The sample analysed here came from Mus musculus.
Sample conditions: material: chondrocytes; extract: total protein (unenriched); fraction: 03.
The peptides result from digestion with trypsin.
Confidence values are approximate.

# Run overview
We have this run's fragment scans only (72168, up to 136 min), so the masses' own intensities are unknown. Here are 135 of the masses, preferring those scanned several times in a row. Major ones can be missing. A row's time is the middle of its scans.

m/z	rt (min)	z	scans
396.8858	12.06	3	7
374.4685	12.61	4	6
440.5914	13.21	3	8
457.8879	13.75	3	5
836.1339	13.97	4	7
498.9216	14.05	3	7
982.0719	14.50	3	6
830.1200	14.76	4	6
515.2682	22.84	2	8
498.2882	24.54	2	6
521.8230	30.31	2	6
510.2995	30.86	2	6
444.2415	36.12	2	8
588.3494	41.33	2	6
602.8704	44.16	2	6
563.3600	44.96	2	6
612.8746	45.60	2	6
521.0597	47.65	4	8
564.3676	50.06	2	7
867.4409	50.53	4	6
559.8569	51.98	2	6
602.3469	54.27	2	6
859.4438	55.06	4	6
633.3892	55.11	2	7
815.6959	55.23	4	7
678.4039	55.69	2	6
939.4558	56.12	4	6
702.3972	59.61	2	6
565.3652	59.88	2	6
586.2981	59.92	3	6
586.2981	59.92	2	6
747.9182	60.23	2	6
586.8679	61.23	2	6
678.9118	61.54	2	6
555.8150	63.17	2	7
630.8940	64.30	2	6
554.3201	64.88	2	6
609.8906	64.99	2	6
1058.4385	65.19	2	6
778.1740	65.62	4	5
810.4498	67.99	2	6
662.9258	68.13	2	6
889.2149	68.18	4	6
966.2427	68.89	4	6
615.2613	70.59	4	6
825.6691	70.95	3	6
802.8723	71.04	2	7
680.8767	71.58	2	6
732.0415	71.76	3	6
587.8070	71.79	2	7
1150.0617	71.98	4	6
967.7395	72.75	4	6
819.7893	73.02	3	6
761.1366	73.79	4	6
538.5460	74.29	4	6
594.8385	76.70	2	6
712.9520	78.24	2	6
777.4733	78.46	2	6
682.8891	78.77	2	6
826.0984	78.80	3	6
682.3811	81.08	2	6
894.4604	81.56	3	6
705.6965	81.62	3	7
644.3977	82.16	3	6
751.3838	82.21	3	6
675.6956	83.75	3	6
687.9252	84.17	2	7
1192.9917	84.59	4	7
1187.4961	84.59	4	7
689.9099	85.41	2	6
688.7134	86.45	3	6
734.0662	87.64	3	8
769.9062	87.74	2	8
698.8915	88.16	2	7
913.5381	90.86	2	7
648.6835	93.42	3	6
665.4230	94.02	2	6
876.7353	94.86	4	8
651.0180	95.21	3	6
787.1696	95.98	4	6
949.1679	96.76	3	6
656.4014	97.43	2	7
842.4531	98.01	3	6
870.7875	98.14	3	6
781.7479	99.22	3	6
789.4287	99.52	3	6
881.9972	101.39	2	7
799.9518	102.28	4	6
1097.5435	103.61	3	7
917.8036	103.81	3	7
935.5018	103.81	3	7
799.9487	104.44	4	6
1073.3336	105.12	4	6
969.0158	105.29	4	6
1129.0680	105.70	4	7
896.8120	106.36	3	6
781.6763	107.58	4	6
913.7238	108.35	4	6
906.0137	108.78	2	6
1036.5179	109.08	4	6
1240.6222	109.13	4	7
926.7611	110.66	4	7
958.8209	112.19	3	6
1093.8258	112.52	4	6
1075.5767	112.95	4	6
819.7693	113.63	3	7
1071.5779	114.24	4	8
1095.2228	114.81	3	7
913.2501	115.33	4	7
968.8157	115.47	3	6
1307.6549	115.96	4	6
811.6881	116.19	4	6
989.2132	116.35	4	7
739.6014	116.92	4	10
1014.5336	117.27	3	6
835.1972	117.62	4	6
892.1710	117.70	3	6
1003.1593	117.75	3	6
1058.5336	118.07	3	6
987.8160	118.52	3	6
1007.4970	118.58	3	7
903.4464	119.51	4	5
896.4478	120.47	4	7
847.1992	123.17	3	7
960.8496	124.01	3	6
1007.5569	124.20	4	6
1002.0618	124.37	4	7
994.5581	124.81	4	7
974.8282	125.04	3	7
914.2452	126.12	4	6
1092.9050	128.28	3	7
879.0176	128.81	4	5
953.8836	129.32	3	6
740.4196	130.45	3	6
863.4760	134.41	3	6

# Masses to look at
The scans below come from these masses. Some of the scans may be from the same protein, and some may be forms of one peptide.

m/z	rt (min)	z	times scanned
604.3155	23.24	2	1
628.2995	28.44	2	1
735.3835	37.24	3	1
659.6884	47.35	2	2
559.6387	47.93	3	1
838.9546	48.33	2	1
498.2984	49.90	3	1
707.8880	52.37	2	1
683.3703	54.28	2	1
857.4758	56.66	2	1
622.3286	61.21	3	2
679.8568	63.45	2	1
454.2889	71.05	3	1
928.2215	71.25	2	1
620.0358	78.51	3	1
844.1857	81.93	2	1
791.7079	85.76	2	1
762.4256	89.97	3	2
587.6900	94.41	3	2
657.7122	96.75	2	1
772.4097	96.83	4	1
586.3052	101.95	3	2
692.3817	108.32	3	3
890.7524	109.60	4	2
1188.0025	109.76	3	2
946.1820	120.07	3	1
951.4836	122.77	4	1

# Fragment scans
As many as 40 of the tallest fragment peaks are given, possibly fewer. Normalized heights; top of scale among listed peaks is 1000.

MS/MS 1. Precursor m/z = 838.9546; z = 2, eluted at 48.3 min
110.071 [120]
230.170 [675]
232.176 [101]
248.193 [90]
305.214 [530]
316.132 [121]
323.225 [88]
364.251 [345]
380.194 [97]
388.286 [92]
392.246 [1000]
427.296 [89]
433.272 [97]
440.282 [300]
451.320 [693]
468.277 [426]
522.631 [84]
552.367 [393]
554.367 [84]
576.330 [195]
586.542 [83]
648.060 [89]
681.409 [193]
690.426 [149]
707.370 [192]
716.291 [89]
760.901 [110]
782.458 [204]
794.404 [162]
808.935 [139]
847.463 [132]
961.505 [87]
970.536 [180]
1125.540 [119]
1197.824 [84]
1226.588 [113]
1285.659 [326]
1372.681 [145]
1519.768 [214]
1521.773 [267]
Peptide: [TMTpro]-SPSMSTTETK[TMTpro]
Reliability: firm, 99%
Source protein: Calpastatin (Cast, P51125)
Explained peaks:
  451.320 y1 +K[TMTpro]
  552.367 y2 +T
  681.409 y3 +E
  782.458 y4 +T
  970.536 y6 +ST
  1285.659 y9 +PSM
  392.246 b1 +[TMTpro]-S
  576.330 b3 +PS
  707.370 b4 +M
  794.404 b5 +S
  1125.540 b8 +TTE
  1226.588 b9 +T
  364.251 a1
  316.132 internal-PSM
  305.214 cleaved tag

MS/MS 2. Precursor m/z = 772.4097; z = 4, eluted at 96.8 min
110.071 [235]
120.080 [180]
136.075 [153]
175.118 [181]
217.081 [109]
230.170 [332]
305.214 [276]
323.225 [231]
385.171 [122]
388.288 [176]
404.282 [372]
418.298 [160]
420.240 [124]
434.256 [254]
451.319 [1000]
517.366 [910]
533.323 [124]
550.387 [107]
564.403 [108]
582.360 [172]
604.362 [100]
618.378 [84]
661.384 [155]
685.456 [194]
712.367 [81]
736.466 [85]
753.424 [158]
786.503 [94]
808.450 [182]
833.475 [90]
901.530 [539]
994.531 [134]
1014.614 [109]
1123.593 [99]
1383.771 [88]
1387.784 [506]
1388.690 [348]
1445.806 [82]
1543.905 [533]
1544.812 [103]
Peptide: [TMTpro]-VIPATDLSEQISTAGTEASGTGNMK[TMTpro]
Reliability: good, 90%
Source protein: Glycogen phosphorylase, liver form (Pygl, Q9ET01)
Explained peaks:
  451.319 y1 +K[TMTpro]
  582.360 y2 +M
  753.424 y4 +GN
  404.282 b1 +[TMTpro]-V
  517.366 b2 +I
  685.456 b4 +PA
  786.503 b5 +T
  901.530 b6 +D
  1014.614 b7 +L
  385.171 internal-PATD
  305.214 cleaved tag

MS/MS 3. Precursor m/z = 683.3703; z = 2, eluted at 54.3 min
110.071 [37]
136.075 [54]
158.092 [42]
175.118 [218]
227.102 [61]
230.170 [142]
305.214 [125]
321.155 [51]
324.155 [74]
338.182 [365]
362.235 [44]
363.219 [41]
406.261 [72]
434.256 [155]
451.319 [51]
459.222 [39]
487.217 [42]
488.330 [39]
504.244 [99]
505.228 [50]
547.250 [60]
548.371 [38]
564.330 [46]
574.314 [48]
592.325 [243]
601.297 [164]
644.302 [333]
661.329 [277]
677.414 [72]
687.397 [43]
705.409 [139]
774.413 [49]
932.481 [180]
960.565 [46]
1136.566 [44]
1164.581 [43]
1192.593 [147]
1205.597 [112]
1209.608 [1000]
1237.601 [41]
Peptide: [TMTpro]-EGTIPPEYR
Reliability: firm, 99%
Source protein: Calpastatin (Cast, P51125)
Explained peaks:
  175.118 y1 +R
  338.182 y2 +Y
  661.329 y5 +PPE
  774.413 y6 +I
  932.481 y8 +GT
  434.256 b1 +[TMTpro]-E
  592.325 b3 +GT
  705.409 b4 +I
  158.092 y1-17
  321.155 y2-17
  547.250 y4-17
  644.302 y5-17
  574.314 b3-18
  687.397 b4-18
  406.261 a1
  564.330 a3
  677.414 a4
  227.102 internal-PE
  324.155 internal-PPE
  487.217 internal-PPEY
  136.075 imm(Y)
  305.214 cleaved tag

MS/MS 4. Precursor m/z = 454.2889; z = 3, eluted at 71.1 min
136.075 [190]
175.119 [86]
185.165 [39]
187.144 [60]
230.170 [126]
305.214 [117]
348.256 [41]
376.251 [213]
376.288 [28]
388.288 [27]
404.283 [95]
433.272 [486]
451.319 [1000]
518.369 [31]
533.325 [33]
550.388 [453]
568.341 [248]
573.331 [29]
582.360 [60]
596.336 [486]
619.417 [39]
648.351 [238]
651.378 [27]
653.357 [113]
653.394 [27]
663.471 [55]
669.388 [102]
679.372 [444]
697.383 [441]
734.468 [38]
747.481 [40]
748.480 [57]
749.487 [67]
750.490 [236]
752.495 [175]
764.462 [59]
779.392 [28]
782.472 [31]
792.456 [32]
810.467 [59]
Peptide: [TMTpro]-AYGTIVK[TMTpro] as its M+1 isotope
Reliability: good, 95%
Source protein: CBY1-interacting BAR domain-containing protein 1 (Cibar1, Q8BP22)
Explained peaks:
  451.319 y1 +K[TMTpro]
  550.388 y2 +V
  663.471 y3 +I
  376.251 b1 +[TMTpro]-A
  596.336 b3 +YG
  697.383 b4 +T
  810.467 b5 +I
  679.372 b4-18
  792.456 b5-18
  348.256 a1
  568.341 a3
  669.388 a4
  782.472 a5
  136.075 imm(Y)
  305.214 cleaved tag

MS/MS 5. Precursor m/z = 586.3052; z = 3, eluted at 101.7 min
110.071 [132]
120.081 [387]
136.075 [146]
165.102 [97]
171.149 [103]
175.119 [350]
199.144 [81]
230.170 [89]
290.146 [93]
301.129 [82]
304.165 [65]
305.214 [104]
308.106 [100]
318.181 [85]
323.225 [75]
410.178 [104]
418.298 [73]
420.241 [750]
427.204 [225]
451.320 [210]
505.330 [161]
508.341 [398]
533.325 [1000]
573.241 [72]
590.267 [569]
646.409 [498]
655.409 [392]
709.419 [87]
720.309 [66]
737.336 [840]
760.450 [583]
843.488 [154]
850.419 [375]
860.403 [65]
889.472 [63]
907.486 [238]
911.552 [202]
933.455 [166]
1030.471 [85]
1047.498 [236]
Peptide: [TMTpro]-DIINM[Oxidation]LFYHDR
Reliability: firm, 99%
Source protein: Glycogen phosphorylase, liver form (Pygl, Q9ET01)
Explained peaks:
  175.119 y1 +R
  290.146 y2 +D
  427.204 y3 +H
  590.267 y4 +Y
  737.336 y5 +F
  850.419 y6 +L
  420.241 b1 +[TMTpro]-D
  533.325 b2 +I
  646.409 b3 +I
  760.450 b4 +N
  907.486 b5 +M[Oxidation]
  410.178 y3-17
  573.241 y4-17
  720.309 y5-17
  933.455 y7-64
  1047.498 y8-64
  843.488 b5-64
  889.472 b5-18
  505.330 a2
  301.129 internal-YH
  110.071 imm(H)
  120.081 imm(F)
  136.075 imm(Y)
  305.214 cleaved tag

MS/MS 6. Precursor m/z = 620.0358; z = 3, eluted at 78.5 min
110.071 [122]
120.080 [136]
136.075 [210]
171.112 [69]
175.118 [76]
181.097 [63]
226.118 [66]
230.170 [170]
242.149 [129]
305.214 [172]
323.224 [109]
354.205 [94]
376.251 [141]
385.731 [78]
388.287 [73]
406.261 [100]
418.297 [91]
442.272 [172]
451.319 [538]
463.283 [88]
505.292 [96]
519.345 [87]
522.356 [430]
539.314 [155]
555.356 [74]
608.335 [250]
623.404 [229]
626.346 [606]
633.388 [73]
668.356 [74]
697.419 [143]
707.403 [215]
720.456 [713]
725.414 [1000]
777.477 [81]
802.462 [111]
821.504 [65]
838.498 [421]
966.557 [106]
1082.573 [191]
Peptide: [TMTpro]-AYSVLQATPTAK[TMTpro]
Reliability: firm, 99%
Source protein: Protein Smaug homolog 2 (Samd4b, Q80XS6)
Explained peaks:
  451.319 y1 +K[TMTpro]
  522.356 y2 +A
  623.404 y3 +T
  720.456 y4 +P
  821.504 y5 +T
  376.251 b1 +[TMTpro]-A
  539.314 b2 +Y
  626.346 b3 +S
  725.414 b4 +V
  838.498 b5 +L
  966.557 b6 +Q
  608.335 b3-18
  707.403 b4-18
  697.419 a4
  242.149 internal-LQ
  136.075 imm(Y)
  305.214 cleaved tag

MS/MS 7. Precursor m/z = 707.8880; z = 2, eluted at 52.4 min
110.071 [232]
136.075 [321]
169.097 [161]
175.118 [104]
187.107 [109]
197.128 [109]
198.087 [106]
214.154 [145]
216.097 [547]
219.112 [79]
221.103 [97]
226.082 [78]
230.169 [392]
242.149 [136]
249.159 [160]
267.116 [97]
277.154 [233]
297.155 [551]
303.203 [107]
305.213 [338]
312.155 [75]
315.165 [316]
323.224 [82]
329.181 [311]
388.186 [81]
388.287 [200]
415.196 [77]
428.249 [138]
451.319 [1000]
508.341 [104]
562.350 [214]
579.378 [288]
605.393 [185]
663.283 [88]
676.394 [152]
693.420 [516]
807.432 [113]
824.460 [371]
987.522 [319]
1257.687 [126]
Peptide: VSQLYMNQK[TMTpro]
Reliability: firm, 99%
Source protein: Glycogen phosphorylase, liver form (Pygl, Q9ET01)
Explained peaks:
  451.319 y1 +K[TMTpro]
  579.378 y2 +Q
  693.420 y3 +N
  824.460 y4 +M
  987.522 y5 +Y
  187.107 b2 +VS
  315.165 b3 +Q
  428.249 b4 +L
  562.350 y2-17
  676.394 y3-17
  807.432 y4-17
  169.097 b2-18
  297.155 b3-18
  198.087 internal-SQ-18
  214.154 internal-QL-28
  216.097 internal-SQ
  242.149 internal-QL
  249.159 internal-LY-28
  277.154 internal-LY
  329.181 internal-SQL
  136.075 imm(Y)
  305.213 cleaved tag

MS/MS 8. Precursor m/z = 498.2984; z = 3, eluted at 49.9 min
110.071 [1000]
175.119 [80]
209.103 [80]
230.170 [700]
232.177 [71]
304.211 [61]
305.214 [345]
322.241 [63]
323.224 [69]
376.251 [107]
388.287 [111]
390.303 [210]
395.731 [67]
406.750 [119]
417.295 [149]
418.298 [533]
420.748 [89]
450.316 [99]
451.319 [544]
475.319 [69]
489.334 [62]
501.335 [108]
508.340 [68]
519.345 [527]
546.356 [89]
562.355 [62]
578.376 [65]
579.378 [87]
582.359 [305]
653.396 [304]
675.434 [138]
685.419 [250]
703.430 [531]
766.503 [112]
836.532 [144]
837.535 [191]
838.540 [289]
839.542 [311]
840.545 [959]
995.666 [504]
Peptide: [TMTpro]-ITPSHAMK[TMTpro]
Reliability: firm, 99%
Source protein: U2 small nuclear ribonucleoprotein B'' (Snrpb2, Q9CQI7)
Explained peaks:
  451.319 y1 +K[TMTpro]
  582.359 y2 +M
  653.396 y3 +A
  395.731 y4^2+ +H
  418.298 b1 +[TMTpro]-I
  519.345 b2 +T
  703.430 b4 +PS
  420.748 b5^2+ +H
  501.335 b2-18
  685.419 b4-18
  390.303 a1
  675.434 a4
  209.103 internal-HA
  110.071 imm(H)
  305.214 cleaved tag

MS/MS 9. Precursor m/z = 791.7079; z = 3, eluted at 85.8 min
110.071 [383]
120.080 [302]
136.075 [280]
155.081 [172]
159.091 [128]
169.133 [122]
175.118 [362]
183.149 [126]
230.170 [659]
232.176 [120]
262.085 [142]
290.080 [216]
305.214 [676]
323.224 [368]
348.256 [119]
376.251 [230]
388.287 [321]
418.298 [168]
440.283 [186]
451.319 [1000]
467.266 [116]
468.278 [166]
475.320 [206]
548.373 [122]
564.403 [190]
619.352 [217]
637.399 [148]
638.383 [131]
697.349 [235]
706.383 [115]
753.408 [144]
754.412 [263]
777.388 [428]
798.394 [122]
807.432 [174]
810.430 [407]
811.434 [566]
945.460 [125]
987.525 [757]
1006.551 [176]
Peptide: [TMTpro]-AWGSTC[Carbamidomethyl]EQC[Carbamidomethyl]PLPGTEAFR as its M+2 isotope
Reliability: fair, 70%
Also possible: [TMTpro]-AWGSTC[Carbamidomethyl]EQ[Deamidated]C[Carbamidomethyl]PLPGTEAFR as its M+1 isotope (speculative, 10%)
A deamidated peptide is hard to tell from a heavier isotope of the unmodified one.
Source protein: Latent-transforming growth factor beta-binding protein 2 (Ltbp2, O08999), if the peptide is right
Explained peaks for the leading candidate:
  175.118 y1 +R
  777.388 y7
  987.525 y9 +PL
  376.251 b1 +[TMTpro]-A
  619.352 b3 +WG
  706.383 b4 +S
  807.432 b5 +T
  348.256 a1
  120.080 imm(F)
  159.091 imm(W)
  305.214 cleaved tag

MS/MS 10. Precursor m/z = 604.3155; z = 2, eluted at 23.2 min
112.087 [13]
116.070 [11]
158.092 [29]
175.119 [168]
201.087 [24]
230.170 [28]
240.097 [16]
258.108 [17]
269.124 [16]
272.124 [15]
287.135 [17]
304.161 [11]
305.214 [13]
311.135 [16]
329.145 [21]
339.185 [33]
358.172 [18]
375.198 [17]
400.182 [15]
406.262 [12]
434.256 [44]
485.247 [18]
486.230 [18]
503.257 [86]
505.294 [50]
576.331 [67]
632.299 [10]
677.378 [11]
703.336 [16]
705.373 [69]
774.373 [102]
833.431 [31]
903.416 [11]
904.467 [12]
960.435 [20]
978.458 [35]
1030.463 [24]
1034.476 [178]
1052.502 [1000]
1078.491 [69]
Peptide: [TMTpro]-EAAEQAER
Reliability: firm, 99%
Source protein: SWI/SNF-related matrix-associated actin-dependent regulator of chromatin subfamily E member 1 (Smarce1, O54941)
Explained peaks:
  175.119 y1 +R
  304.161 y2 +E
  375.198 y3 +A
  503.257 y4 +Q
  632.299 y5 +E
  703.336 y6 +A
  774.373 y7 +A
  434.256 b1 +[TMTpro]-E
  505.294 b2 +A
  576.331 b3 +A
  705.373 b4 +E
  833.431 b5 +Q
  904.467 b6 +A
  158.092 y1-17
  287.135 y2-17
  358.172 y3-17
  485.247 y4-18
  486.230 y4-17
  406.262 a1
  677.378 a4
  272.124 internal-AAE
  311.135 internal-AEQ-18
  329.145 internal-AEQ
  400.182 internal-AAEQ
  112.087 imm(R-17)
  305.214 cleaved tag

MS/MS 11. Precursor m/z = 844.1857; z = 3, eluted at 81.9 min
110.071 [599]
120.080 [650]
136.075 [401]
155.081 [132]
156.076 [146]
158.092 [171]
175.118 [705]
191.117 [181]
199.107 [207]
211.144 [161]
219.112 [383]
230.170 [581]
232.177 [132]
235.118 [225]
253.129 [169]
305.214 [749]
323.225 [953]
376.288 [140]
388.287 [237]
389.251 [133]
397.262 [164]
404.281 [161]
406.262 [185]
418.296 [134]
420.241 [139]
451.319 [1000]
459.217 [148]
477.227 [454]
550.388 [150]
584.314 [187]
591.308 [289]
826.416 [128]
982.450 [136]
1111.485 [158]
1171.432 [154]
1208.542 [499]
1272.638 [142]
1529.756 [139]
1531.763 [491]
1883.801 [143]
Peptide: not identified

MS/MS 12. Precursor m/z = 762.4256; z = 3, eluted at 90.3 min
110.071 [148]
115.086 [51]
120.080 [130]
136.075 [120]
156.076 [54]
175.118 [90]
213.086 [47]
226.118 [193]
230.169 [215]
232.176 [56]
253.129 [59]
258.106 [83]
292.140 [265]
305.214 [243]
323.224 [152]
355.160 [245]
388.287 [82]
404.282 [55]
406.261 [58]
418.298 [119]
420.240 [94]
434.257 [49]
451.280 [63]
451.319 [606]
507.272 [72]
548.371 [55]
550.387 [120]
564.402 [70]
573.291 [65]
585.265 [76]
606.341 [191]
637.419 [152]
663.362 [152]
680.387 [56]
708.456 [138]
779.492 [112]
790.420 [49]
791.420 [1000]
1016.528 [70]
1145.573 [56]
Peptide: no confident match

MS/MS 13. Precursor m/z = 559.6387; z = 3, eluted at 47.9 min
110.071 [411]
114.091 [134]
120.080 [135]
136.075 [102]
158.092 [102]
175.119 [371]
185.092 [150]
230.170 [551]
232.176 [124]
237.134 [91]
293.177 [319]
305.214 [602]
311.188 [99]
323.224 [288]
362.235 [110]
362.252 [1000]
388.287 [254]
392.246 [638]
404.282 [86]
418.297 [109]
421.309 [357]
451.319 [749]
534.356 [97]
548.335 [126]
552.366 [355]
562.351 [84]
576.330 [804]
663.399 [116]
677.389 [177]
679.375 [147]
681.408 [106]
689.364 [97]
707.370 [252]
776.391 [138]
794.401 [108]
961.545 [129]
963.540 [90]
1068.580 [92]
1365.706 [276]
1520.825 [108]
The same neutral mass as scan 1, at another charge and at about the same time. Shared peaks include that scan's b1, b3, b4, b5, y1, y2 and y3.
Peptide: [TMTpro]-SPSMSTTETK[TMTpro]
Reliability: firm, 99%
Source protein: Calpastatin (Cast, P51125)
Explained peaks:
  451.319 y1 +K[TMTpro]
  552.366 y2 +T
  681.408 y3 +E
  392.246 b1 +[TMTpro]-S
  576.330 b3 +PS
  707.370 b4 +M
  794.401 b5 +S
  534.356 y2-18
  663.399 y3-18
  689.364 b4-18
  776.391 b5-18
  548.335 a3
  679.375 a4
  305.214 cleaved tag

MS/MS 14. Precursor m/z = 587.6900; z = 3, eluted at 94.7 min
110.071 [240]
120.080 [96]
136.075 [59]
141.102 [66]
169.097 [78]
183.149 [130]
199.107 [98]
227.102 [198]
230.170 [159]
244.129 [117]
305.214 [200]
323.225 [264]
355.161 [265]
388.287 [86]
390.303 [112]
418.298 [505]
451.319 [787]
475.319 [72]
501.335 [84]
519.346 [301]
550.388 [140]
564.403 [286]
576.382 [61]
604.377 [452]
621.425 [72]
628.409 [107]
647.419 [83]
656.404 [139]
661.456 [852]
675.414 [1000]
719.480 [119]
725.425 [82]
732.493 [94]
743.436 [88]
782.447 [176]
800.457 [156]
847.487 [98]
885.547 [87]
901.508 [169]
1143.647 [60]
Peptide: unknown

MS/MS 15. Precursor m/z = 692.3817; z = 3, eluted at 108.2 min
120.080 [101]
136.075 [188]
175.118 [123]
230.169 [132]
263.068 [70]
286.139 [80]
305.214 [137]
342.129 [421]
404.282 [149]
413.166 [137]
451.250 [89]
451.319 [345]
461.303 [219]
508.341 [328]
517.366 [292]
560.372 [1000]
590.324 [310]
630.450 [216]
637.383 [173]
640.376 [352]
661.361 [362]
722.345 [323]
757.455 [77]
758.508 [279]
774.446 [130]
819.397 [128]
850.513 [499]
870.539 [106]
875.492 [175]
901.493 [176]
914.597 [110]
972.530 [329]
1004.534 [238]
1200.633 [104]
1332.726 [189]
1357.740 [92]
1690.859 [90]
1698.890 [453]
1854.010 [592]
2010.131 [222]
Peptide: [TMTpro]-GVVPEDAVETLAGSLGTR
Reliability: firm, 98%
Source protein: Calpastatin (Cast, P51125)
Explained peaks:
  175.118 y1 +R
  590.324 y6
  661.361 y7 +A
  774.446 y8 +L
  875.492 y9 +T
  1004.534 y10 +E
  461.303 b2 +[TMTpro]-GV
  560.372 b3 +V
  901.493 b6 +PED
  972.530 b7 +A
  1200.633 b9 +VE
  286.139 internal-DAV
  342.129 internal-PED
  413.166 internal-PEDA
  305.214 cleaved tag

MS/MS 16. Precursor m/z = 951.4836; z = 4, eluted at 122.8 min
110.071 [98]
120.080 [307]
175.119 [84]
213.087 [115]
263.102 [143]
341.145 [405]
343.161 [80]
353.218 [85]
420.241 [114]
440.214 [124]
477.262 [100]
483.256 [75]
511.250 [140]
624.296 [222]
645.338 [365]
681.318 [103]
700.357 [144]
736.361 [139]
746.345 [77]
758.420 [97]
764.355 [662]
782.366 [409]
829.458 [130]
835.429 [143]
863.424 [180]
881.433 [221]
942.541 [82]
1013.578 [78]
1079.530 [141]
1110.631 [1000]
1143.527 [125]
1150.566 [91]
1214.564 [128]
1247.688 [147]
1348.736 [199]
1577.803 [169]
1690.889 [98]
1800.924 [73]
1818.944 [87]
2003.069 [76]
Peptide: [TMTpro]-DGM[Oxidation]GTVFDAFPDQVAIQLNDTHPALAIPELMR
Reliability: firm, 99%
Source protein: Glycogen phosphorylase, liver form (Pygl, Q9ET01)
Explained peaks:
  175.119 y1 +R
  645.338 y5
  758.420 y6 +I
  829.458 y7 +A
  942.541 y8 +L
  1013.578 y9 +A
  1110.631 y10 +P
  1247.688 y11 +H
  1348.736 y12 +T
  1577.803 y14 +ND
  1690.889 y15 +L
  1818.944 y16 +Q
  2003.069 y18 +AI
  420.241 b1 +[TMTpro]-D
  477.262 b2 +G
  624.296 b3 +M[Oxidation]
  681.318 b4 +G
  782.366 b5 +T
  881.433 b6 +V
  1143.527 b8 +FD
  1214.564 b9 +A
  1800.924 y16-18
  764.355 b5-18
  863.424 b6-18
  1079.530 b8-64
  1150.566 b9-64
  213.087 internal-PD
  263.102 internal-FD
  341.145 internal-PDQ
  343.161 internal-DQV
  353.218 internal-PALA
  440.214 internal-PDQV
  511.250 internal-PDQVA
  110.071 imm(H)
  120.080 imm(F)

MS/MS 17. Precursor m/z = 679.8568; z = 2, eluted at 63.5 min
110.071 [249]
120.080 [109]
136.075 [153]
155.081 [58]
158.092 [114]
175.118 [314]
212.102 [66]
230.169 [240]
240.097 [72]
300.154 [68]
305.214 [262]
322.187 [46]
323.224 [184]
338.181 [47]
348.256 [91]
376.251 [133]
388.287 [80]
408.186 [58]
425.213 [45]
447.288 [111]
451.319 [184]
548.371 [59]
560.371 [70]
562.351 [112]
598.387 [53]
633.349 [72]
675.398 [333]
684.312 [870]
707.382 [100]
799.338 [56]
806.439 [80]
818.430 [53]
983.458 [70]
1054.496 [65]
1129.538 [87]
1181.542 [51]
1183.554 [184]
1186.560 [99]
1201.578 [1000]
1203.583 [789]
Peptide: [TMTpro]-AALDMQSYR
Reliability: firm, 99%
Source protein: Protein Smaug homolog 2 (Samd4b, Q80XS6)
Explained peaks:
  175.118 y1 +R
  338.181 y2 +Y
  425.213 y3 +S
  684.312 y5 +MQ
  799.338 y6 +D
  983.458 y8 +AL
  376.251 b1 +[TMTpro]-A
  447.288 b2 +A
  560.371 b3 +L
  675.398 b4 +D
  806.439 b5 +M
  158.092 y1-17
  408.186 y3-17
  348.256 a1
  300.154 internal-ALD
  136.075 imm(Y)
  305.214 cleaved tag

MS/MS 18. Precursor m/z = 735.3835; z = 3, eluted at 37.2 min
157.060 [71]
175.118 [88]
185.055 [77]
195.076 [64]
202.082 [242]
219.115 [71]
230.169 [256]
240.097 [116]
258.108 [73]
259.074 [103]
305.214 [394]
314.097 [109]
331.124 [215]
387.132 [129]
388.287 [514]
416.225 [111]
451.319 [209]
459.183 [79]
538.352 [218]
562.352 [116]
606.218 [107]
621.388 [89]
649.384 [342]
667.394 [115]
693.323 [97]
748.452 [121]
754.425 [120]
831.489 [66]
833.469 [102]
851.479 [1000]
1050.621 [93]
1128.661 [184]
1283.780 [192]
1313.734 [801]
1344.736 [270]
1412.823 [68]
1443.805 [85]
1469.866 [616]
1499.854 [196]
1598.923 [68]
Peptide: SNEQM[Oxidation]VSEK[TMTpro]PSESK[TMTpro]
Reliability: firm, 99%
Source protein: Calpastatin (Cast, P51125)
Explained peaks:
  451.319 y1 +K[TMTpro]
  538.352 y2 +S
  667.394 y3 +E
  754.425 y4 +S
  851.479 y5 +P
  1283.780 y6 +K[TMTpro]
  1412.823 y7 +E
  1499.854 y8 +S
  1598.923 y9 +V
  202.082 b2 +SN
  331.124 b3 +E
  459.183 b4 +Q
  606.218 b5 +M[Oxidation]
  649.384 y3-18
  833.469 y5-18
  185.055 b2-17
  314.097 b3-17
  240.097 internal-EQ-18
  258.108 internal-EQ
  562.352 internal-EK[TMTpro]
  748.452 internal-VSEK[TMTpro]
  305.214 cleaved tag

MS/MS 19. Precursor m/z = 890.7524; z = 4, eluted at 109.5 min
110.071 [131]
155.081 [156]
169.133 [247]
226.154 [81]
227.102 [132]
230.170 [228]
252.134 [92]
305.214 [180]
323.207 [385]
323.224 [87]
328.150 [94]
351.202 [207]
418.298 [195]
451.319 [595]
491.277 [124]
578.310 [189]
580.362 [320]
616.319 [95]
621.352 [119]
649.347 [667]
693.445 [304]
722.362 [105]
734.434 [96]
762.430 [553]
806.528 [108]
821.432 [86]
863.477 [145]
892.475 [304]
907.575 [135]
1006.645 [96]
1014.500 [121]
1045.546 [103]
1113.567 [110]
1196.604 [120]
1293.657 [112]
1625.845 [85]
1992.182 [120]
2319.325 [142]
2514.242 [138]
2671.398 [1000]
Peptide: [TMTpro]-GESALEPGPVPETPAGGPVHAVTVVTLLEK[TMTpro]
Reliability: good, 90%
Source protein: Caveolae-associated protein 3 (Cavin3, Q91VJ2)
Explained peaks:
  451.319 y1 +K[TMTpro]
  580.362 y2 +E
  693.445 y3 +L
  806.528 y4 +L
  907.575 y5 +T
  1006.645 y6 +V
  1992.182 y17
  2319.325 y20 +PET
  491.277 b2 +[TMTpro]-GE
  578.310 b3 +S
  649.347 b4 +A
  762.430 b5 +L
  1045.546 b8 +EPG
  621.352 a4
  734.434 a5
  155.081 internal-PG
  227.102 internal-EP
  252.134 internal-PGP
  328.150 internal-PET
  351.202 internal-PGPV
  110.071 imm(H)
  305.214 cleaved tag

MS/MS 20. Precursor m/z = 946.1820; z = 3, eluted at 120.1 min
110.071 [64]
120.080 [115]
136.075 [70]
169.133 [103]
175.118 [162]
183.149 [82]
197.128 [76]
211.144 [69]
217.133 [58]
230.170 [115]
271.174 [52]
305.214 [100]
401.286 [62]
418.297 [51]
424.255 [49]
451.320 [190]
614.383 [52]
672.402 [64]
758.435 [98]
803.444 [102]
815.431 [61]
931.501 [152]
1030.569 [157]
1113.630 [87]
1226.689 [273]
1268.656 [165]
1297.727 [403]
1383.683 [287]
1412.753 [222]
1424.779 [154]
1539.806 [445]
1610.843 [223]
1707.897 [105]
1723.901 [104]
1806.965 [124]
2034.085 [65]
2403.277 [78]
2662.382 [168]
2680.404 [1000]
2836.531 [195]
Peptide: [TMTpro]-ENQRPLAPVDDAPVVQMAAEILR
Reliability: firm, 99%
Source protein: Transforming acidic coiled-coil-containing protein 3 (Tacc3, Q9JJ11)
Explained peaks:
  175.118 y1 +R
  401.286 y3 +IL
  672.402 y6 +AAE
  803.444 y7 +M
  931.501 y8 +Q
  1030.569 y9 +V
  1226.689 y11 +PV
  1297.727 y12 +A
  1412.753 y13 +D
  1723.901 y16 +PVD
  2403.277 y22
  1113.630 b7
  1424.779 b10 +PVD
  1539.806 b11 +D
  1610.843 b12 +A
  1707.897 b13 +P
  1806.965 b14 +V
  2034.085 b16 +VQ
  271.174 y2-17
  815.431 b4-17
  2836.531 parent
  169.133 internal-PV-28
  183.149 internal-PL-28
  197.128 internal-PV
  211.144 internal-PL
  424.255 internal-PVVQ
  305.214 cleaved tag

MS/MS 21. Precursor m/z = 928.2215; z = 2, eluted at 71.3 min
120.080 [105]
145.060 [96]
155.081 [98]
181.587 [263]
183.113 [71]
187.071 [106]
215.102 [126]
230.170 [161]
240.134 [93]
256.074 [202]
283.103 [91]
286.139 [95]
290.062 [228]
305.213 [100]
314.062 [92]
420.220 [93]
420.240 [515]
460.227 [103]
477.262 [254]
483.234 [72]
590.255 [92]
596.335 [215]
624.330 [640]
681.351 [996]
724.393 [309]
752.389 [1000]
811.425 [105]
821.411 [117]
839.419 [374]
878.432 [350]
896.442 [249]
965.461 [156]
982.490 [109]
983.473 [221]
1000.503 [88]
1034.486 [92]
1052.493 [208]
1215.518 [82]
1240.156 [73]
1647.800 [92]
Peptide: unassigned

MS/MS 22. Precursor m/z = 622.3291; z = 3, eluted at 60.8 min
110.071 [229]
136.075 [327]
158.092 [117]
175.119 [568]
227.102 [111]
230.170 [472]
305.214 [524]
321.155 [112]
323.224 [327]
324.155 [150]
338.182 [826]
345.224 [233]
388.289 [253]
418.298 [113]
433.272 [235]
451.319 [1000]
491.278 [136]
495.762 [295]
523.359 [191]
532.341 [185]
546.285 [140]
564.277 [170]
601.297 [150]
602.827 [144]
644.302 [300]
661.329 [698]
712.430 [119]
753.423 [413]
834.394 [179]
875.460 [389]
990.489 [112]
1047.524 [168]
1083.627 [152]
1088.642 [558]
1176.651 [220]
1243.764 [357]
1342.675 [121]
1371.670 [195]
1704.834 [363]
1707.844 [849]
Peptide: [TMTpro]-LGERDDTIPPEYR
Reliability: firm, 99%
Source protein: Calpastatin (Cast, P51125)
Explained peaks:
  175.119 y1 +R
  338.182 y2 +Y
  564.277 y4 +PE
  661.329 y5 +P
  875.460 y7 +TI
  990.489 y8 +D
  418.298 b1 +[TMTpro]-L
  495.762 b6^2+
  546.285 b7^2+ +T
  602.827 b8^2+ +I
  158.092 y1-17
  321.155 y2-17
  644.302 y5-17
  324.155 internal-PPE
  136.075 imm(Y)
  305.214 cleaved tag

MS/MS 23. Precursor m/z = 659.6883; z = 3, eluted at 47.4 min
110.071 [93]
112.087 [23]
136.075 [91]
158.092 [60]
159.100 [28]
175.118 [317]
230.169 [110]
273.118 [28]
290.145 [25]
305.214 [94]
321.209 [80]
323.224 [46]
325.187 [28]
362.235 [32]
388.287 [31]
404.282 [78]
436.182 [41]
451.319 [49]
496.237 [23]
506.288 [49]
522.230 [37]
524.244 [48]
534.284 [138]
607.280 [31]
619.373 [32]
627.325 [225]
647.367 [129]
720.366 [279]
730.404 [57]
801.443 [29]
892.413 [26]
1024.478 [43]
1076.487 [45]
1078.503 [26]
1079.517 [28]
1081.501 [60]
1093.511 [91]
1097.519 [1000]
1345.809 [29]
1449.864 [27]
Peptide: not identified

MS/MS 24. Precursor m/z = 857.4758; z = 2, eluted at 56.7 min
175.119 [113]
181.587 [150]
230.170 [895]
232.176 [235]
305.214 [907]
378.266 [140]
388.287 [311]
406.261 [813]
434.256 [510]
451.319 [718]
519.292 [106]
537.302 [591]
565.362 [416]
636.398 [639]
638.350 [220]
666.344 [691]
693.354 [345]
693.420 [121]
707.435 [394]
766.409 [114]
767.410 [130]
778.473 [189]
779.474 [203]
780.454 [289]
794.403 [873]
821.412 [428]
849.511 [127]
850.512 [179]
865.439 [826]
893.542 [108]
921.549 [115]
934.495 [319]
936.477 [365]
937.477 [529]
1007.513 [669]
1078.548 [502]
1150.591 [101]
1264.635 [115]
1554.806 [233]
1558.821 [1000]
Peptide: [TMTpro]-TMEQAAAAANK[TMTpro]
Reliability: firm, 99%
Source protein: U2 small nuclear ribonucleoprotein B'' (Snrpb2, Q9CQI7)
Explained peaks:
  451.319 y1 +K[TMTpro]
  565.362 y2 +N
  636.398 y3 +A
  707.435 y4 +A
  778.473 y5 +A
  849.511 y6 +A
  406.261 b1 +[TMTpro]-T
  537.302 b2 +M
  666.344 b3 +E
  794.403 b4 +Q
  865.439 b5 +A
  936.477 b6 +A
  1007.513 b7 +A
  1078.548 b8 +A
  519.292 b2-18
  378.266 a1
  638.350 a3
  766.409 a4
  305.214 cleaved tag

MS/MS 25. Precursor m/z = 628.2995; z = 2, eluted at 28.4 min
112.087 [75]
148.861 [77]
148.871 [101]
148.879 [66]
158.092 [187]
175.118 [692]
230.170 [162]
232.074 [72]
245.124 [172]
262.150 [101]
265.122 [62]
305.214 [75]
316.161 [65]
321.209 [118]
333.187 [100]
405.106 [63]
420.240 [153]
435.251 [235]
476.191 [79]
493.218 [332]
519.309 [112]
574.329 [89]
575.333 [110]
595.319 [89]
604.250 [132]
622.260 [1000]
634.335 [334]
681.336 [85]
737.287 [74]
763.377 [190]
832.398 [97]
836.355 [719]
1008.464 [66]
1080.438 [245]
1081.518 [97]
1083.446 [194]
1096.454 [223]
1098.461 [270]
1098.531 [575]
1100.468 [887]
Peptide: [TMTpro]-DVDEC[Carbamidomethyl]ASR
Reliability: firm, 99%
Source protein: Latent-transforming growth factor beta-binding protein 2 (Ltbp2, O08999)
Explained peaks:
  175.118 y1 +R
  262.150 y2 +S
  333.187 y3 +A
  493.218 y4 +C[Carbamidomethyl]
  622.260 y5 +E
  737.287 y6 +D
  836.355 y7 +V
  420.240 b1 +[TMTpro]-D
  519.309 b2 +V
  634.335 b3 +D
  763.377 b4 +E
  158.092 y1-17
  245.124 y2-17
  316.161 y3-17
  476.191 y4-17
  604.250 y5-18
  232.074 internal-C[Carbamidomethyl]A
  405.106 internal-DEC[Carbamidomethyl]
  112.087 imm(R-17)
  305.214 cleaved tag

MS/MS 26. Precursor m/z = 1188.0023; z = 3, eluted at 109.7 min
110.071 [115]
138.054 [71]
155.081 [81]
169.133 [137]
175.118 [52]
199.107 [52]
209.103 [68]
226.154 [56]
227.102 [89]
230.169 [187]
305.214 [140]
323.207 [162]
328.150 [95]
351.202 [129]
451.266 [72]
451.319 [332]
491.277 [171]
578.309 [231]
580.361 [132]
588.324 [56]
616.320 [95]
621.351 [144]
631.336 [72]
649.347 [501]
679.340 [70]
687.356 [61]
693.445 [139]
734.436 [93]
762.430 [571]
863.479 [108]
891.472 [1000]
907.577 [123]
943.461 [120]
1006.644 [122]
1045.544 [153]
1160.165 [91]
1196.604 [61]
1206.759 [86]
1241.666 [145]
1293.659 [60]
Peptide: [TMTpro]-GESALEPGPVPETPAGGPVHAVTVVTLLEK[TMTpro] as its M+2 isotope
Reliability: good, 90%
Source protein: Caveolae-associated protein 3 (Cavin3, Q91VJ2)
Explained peaks:
  451.319 y1 +K[TMTpro]
  580.361 y2 +E
  693.445 y3 +L
  907.577 y5 +TL
  1006.644 y6 +V
  1206.759 y8 +TV
  1160.165 y20^2+
  491.277 b2 +[TMTpro]-GE
  578.309 b3 +S
  649.347 b4 +A
  762.430 b5 +L
  891.472 b6 +E
  1045.544 b8 +PG
  1241.666 b10 +PV
  631.336 b4-18
  621.351 a4
  734.436 a5
  863.479 a6
  155.081 internal-PG
  199.107 internal-TP
  209.103 internal-HA
  227.102 internal-EP
  328.150 internal-PET
  351.202 internal-PGPV
  110.071 imm(H)
  305.214 cleaved tag

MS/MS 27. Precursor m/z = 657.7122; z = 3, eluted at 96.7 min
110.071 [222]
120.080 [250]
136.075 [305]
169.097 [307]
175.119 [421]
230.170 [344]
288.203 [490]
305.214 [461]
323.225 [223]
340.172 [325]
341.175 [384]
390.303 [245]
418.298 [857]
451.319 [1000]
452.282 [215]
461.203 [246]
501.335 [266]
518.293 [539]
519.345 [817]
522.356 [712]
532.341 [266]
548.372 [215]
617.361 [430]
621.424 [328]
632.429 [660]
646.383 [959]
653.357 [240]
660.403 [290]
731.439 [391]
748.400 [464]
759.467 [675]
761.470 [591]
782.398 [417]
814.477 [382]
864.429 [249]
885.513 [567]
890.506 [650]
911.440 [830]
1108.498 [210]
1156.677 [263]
Peptide: [TMTpro]-INNLMPAYEVAK[TMTpro]
Reliability: firm, 99%
Source protein: Ceramide glucosyltransferase (Ugcg, O88693)
Explained peaks:
  451.319 y1 +K[TMTpro]
  522.356 y2 +A
  621.424 y3 +V
  418.298 b1 +[TMTpro]-I
  532.341 b2 +N
  646.383 b3 +N
  759.467 b4 +L
  890.506 b5 +M
  390.303 a1
  461.203 internal-PAYE
  136.075 imm(Y)
  305.214 cleaved tag
Another precursor seems to contribute: [TMTpro]-ITLETDEDMVTEIR [z=3] - y1 175.119, y2 288.203, y4 518.293, b2 519.345, y5 617.361, b3 632.429, y6 748.400, b4 761.470

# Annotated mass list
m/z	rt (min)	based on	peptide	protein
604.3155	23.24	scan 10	[TMTpro]-EAAEQAER	Smarce1
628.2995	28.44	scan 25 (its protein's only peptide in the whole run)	[TMTpro]-DVDEC[Carbamidomethyl]ASR	Ltbp2 (rests on one peptide)
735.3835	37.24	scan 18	SNEQM[Oxidation]VSEK[TMTpro]PSESK[TMTpro]	Cast
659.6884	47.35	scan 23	unassigned	-
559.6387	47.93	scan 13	[TMTpro]-SPSMSTTETK[TMTpro]	Cast
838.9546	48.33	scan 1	[TMTpro]-SPSMSTTETK[TMTpro]	Cast
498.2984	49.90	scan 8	[TMTpro]-ITPSHAMK[TMTpro]	Snrpb2
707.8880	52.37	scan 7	VSQLYMNQK[TMTpro]	Pygl
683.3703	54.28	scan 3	[TMTpro]-EGTIPPEYR	Cast
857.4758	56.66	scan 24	[TMTpro]-TMEQAAAAANK[TMTpro]	Snrpb2
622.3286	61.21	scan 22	[TMTpro]-LGERDDTIPPEYR	Cast
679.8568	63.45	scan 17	[TMTpro]-AALDMQSYR	Samd4b
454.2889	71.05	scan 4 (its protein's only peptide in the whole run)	[TMTpro]-AYGTIVK[TMTpro] as its M+1 isotope	Cibar1 (rests on one peptide)
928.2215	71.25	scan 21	unassigned	-
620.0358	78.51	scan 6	[TMTpro]-AYSVLQATPTAK[TMTpro]	Samd4b
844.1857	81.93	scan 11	unassigned	-
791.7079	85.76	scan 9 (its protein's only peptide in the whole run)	[TMTpro]-AWGSTC[Carbamidomethyl]EQC[Carbamidomethyl]PLPGTEAFR as its M+2 isotope (uncertain)	Ltbp2, if the peptide is right (rests on one peptide)
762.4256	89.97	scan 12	unassigned	-
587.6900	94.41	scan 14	unassigned	-
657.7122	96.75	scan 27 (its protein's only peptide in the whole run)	[TMTpro]-INNLMPAYEVAK[TMTpro]	Ugcg (rests on one peptide)
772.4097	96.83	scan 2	[TMTpro]-VIPATDLSEQISTAGTEASGTGNMK[TMTpro]	Pygl
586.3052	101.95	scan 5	[TMTpro]-DIINM[Oxidation]LFYHDR	Pygl
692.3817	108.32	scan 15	[TMTpro]-GVVPEDAVETLAGSLGTR	Cast
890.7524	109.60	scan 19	[TMTpro]-GESALEPGPVPETPAGGPVHAVTVVTLLEK[TMTpro]	Cavin3
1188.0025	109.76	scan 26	[TMTpro]-GESALEPGPVPETPAGGPVHAVTVVTLLEK[TMTpro] as its M+2 isotope	Cavin3
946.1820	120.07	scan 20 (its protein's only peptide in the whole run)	[TMTpro]-ENQRPLAPVDDAPVVQMAAEILR	Tacc3 (rests on one peptide)
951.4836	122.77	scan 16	[TMTpro]-DGM[Oxidation]GTVFDAFPDQVAIQLNDTHPALAIPELMR	Pygl

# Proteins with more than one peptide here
- Scans 1, 3, 13, 15, 18 and 22: 5 peptides of Calpastatin (Cast, P51125). These scans cover residues 81-90, 165-178, 279-287, 505-522 and 685-697 of its 788 residues.
- Scans 2, 5, 7 and 16: 4 peptides of Glycogen phosphorylase, liver form (Pygl, Q9ET01). These scans cover residues 321-352, 657-681, 761-771 and 788-796 of its 850 residues.
- Scans 6 and 17: 2 peptides of Protein Smaug homolog 2 (Samd4b, Q80XS6). These scans cover residues 393-404 and 531-539 of its 687 residues.
- Scans 8 and 24: 2 peptides of U2 small nuclear ribonucleoprotein B'' (Snrpb2, Q9CQI7). These scans cover residues 112-122 and 212-219 of its 225 residues.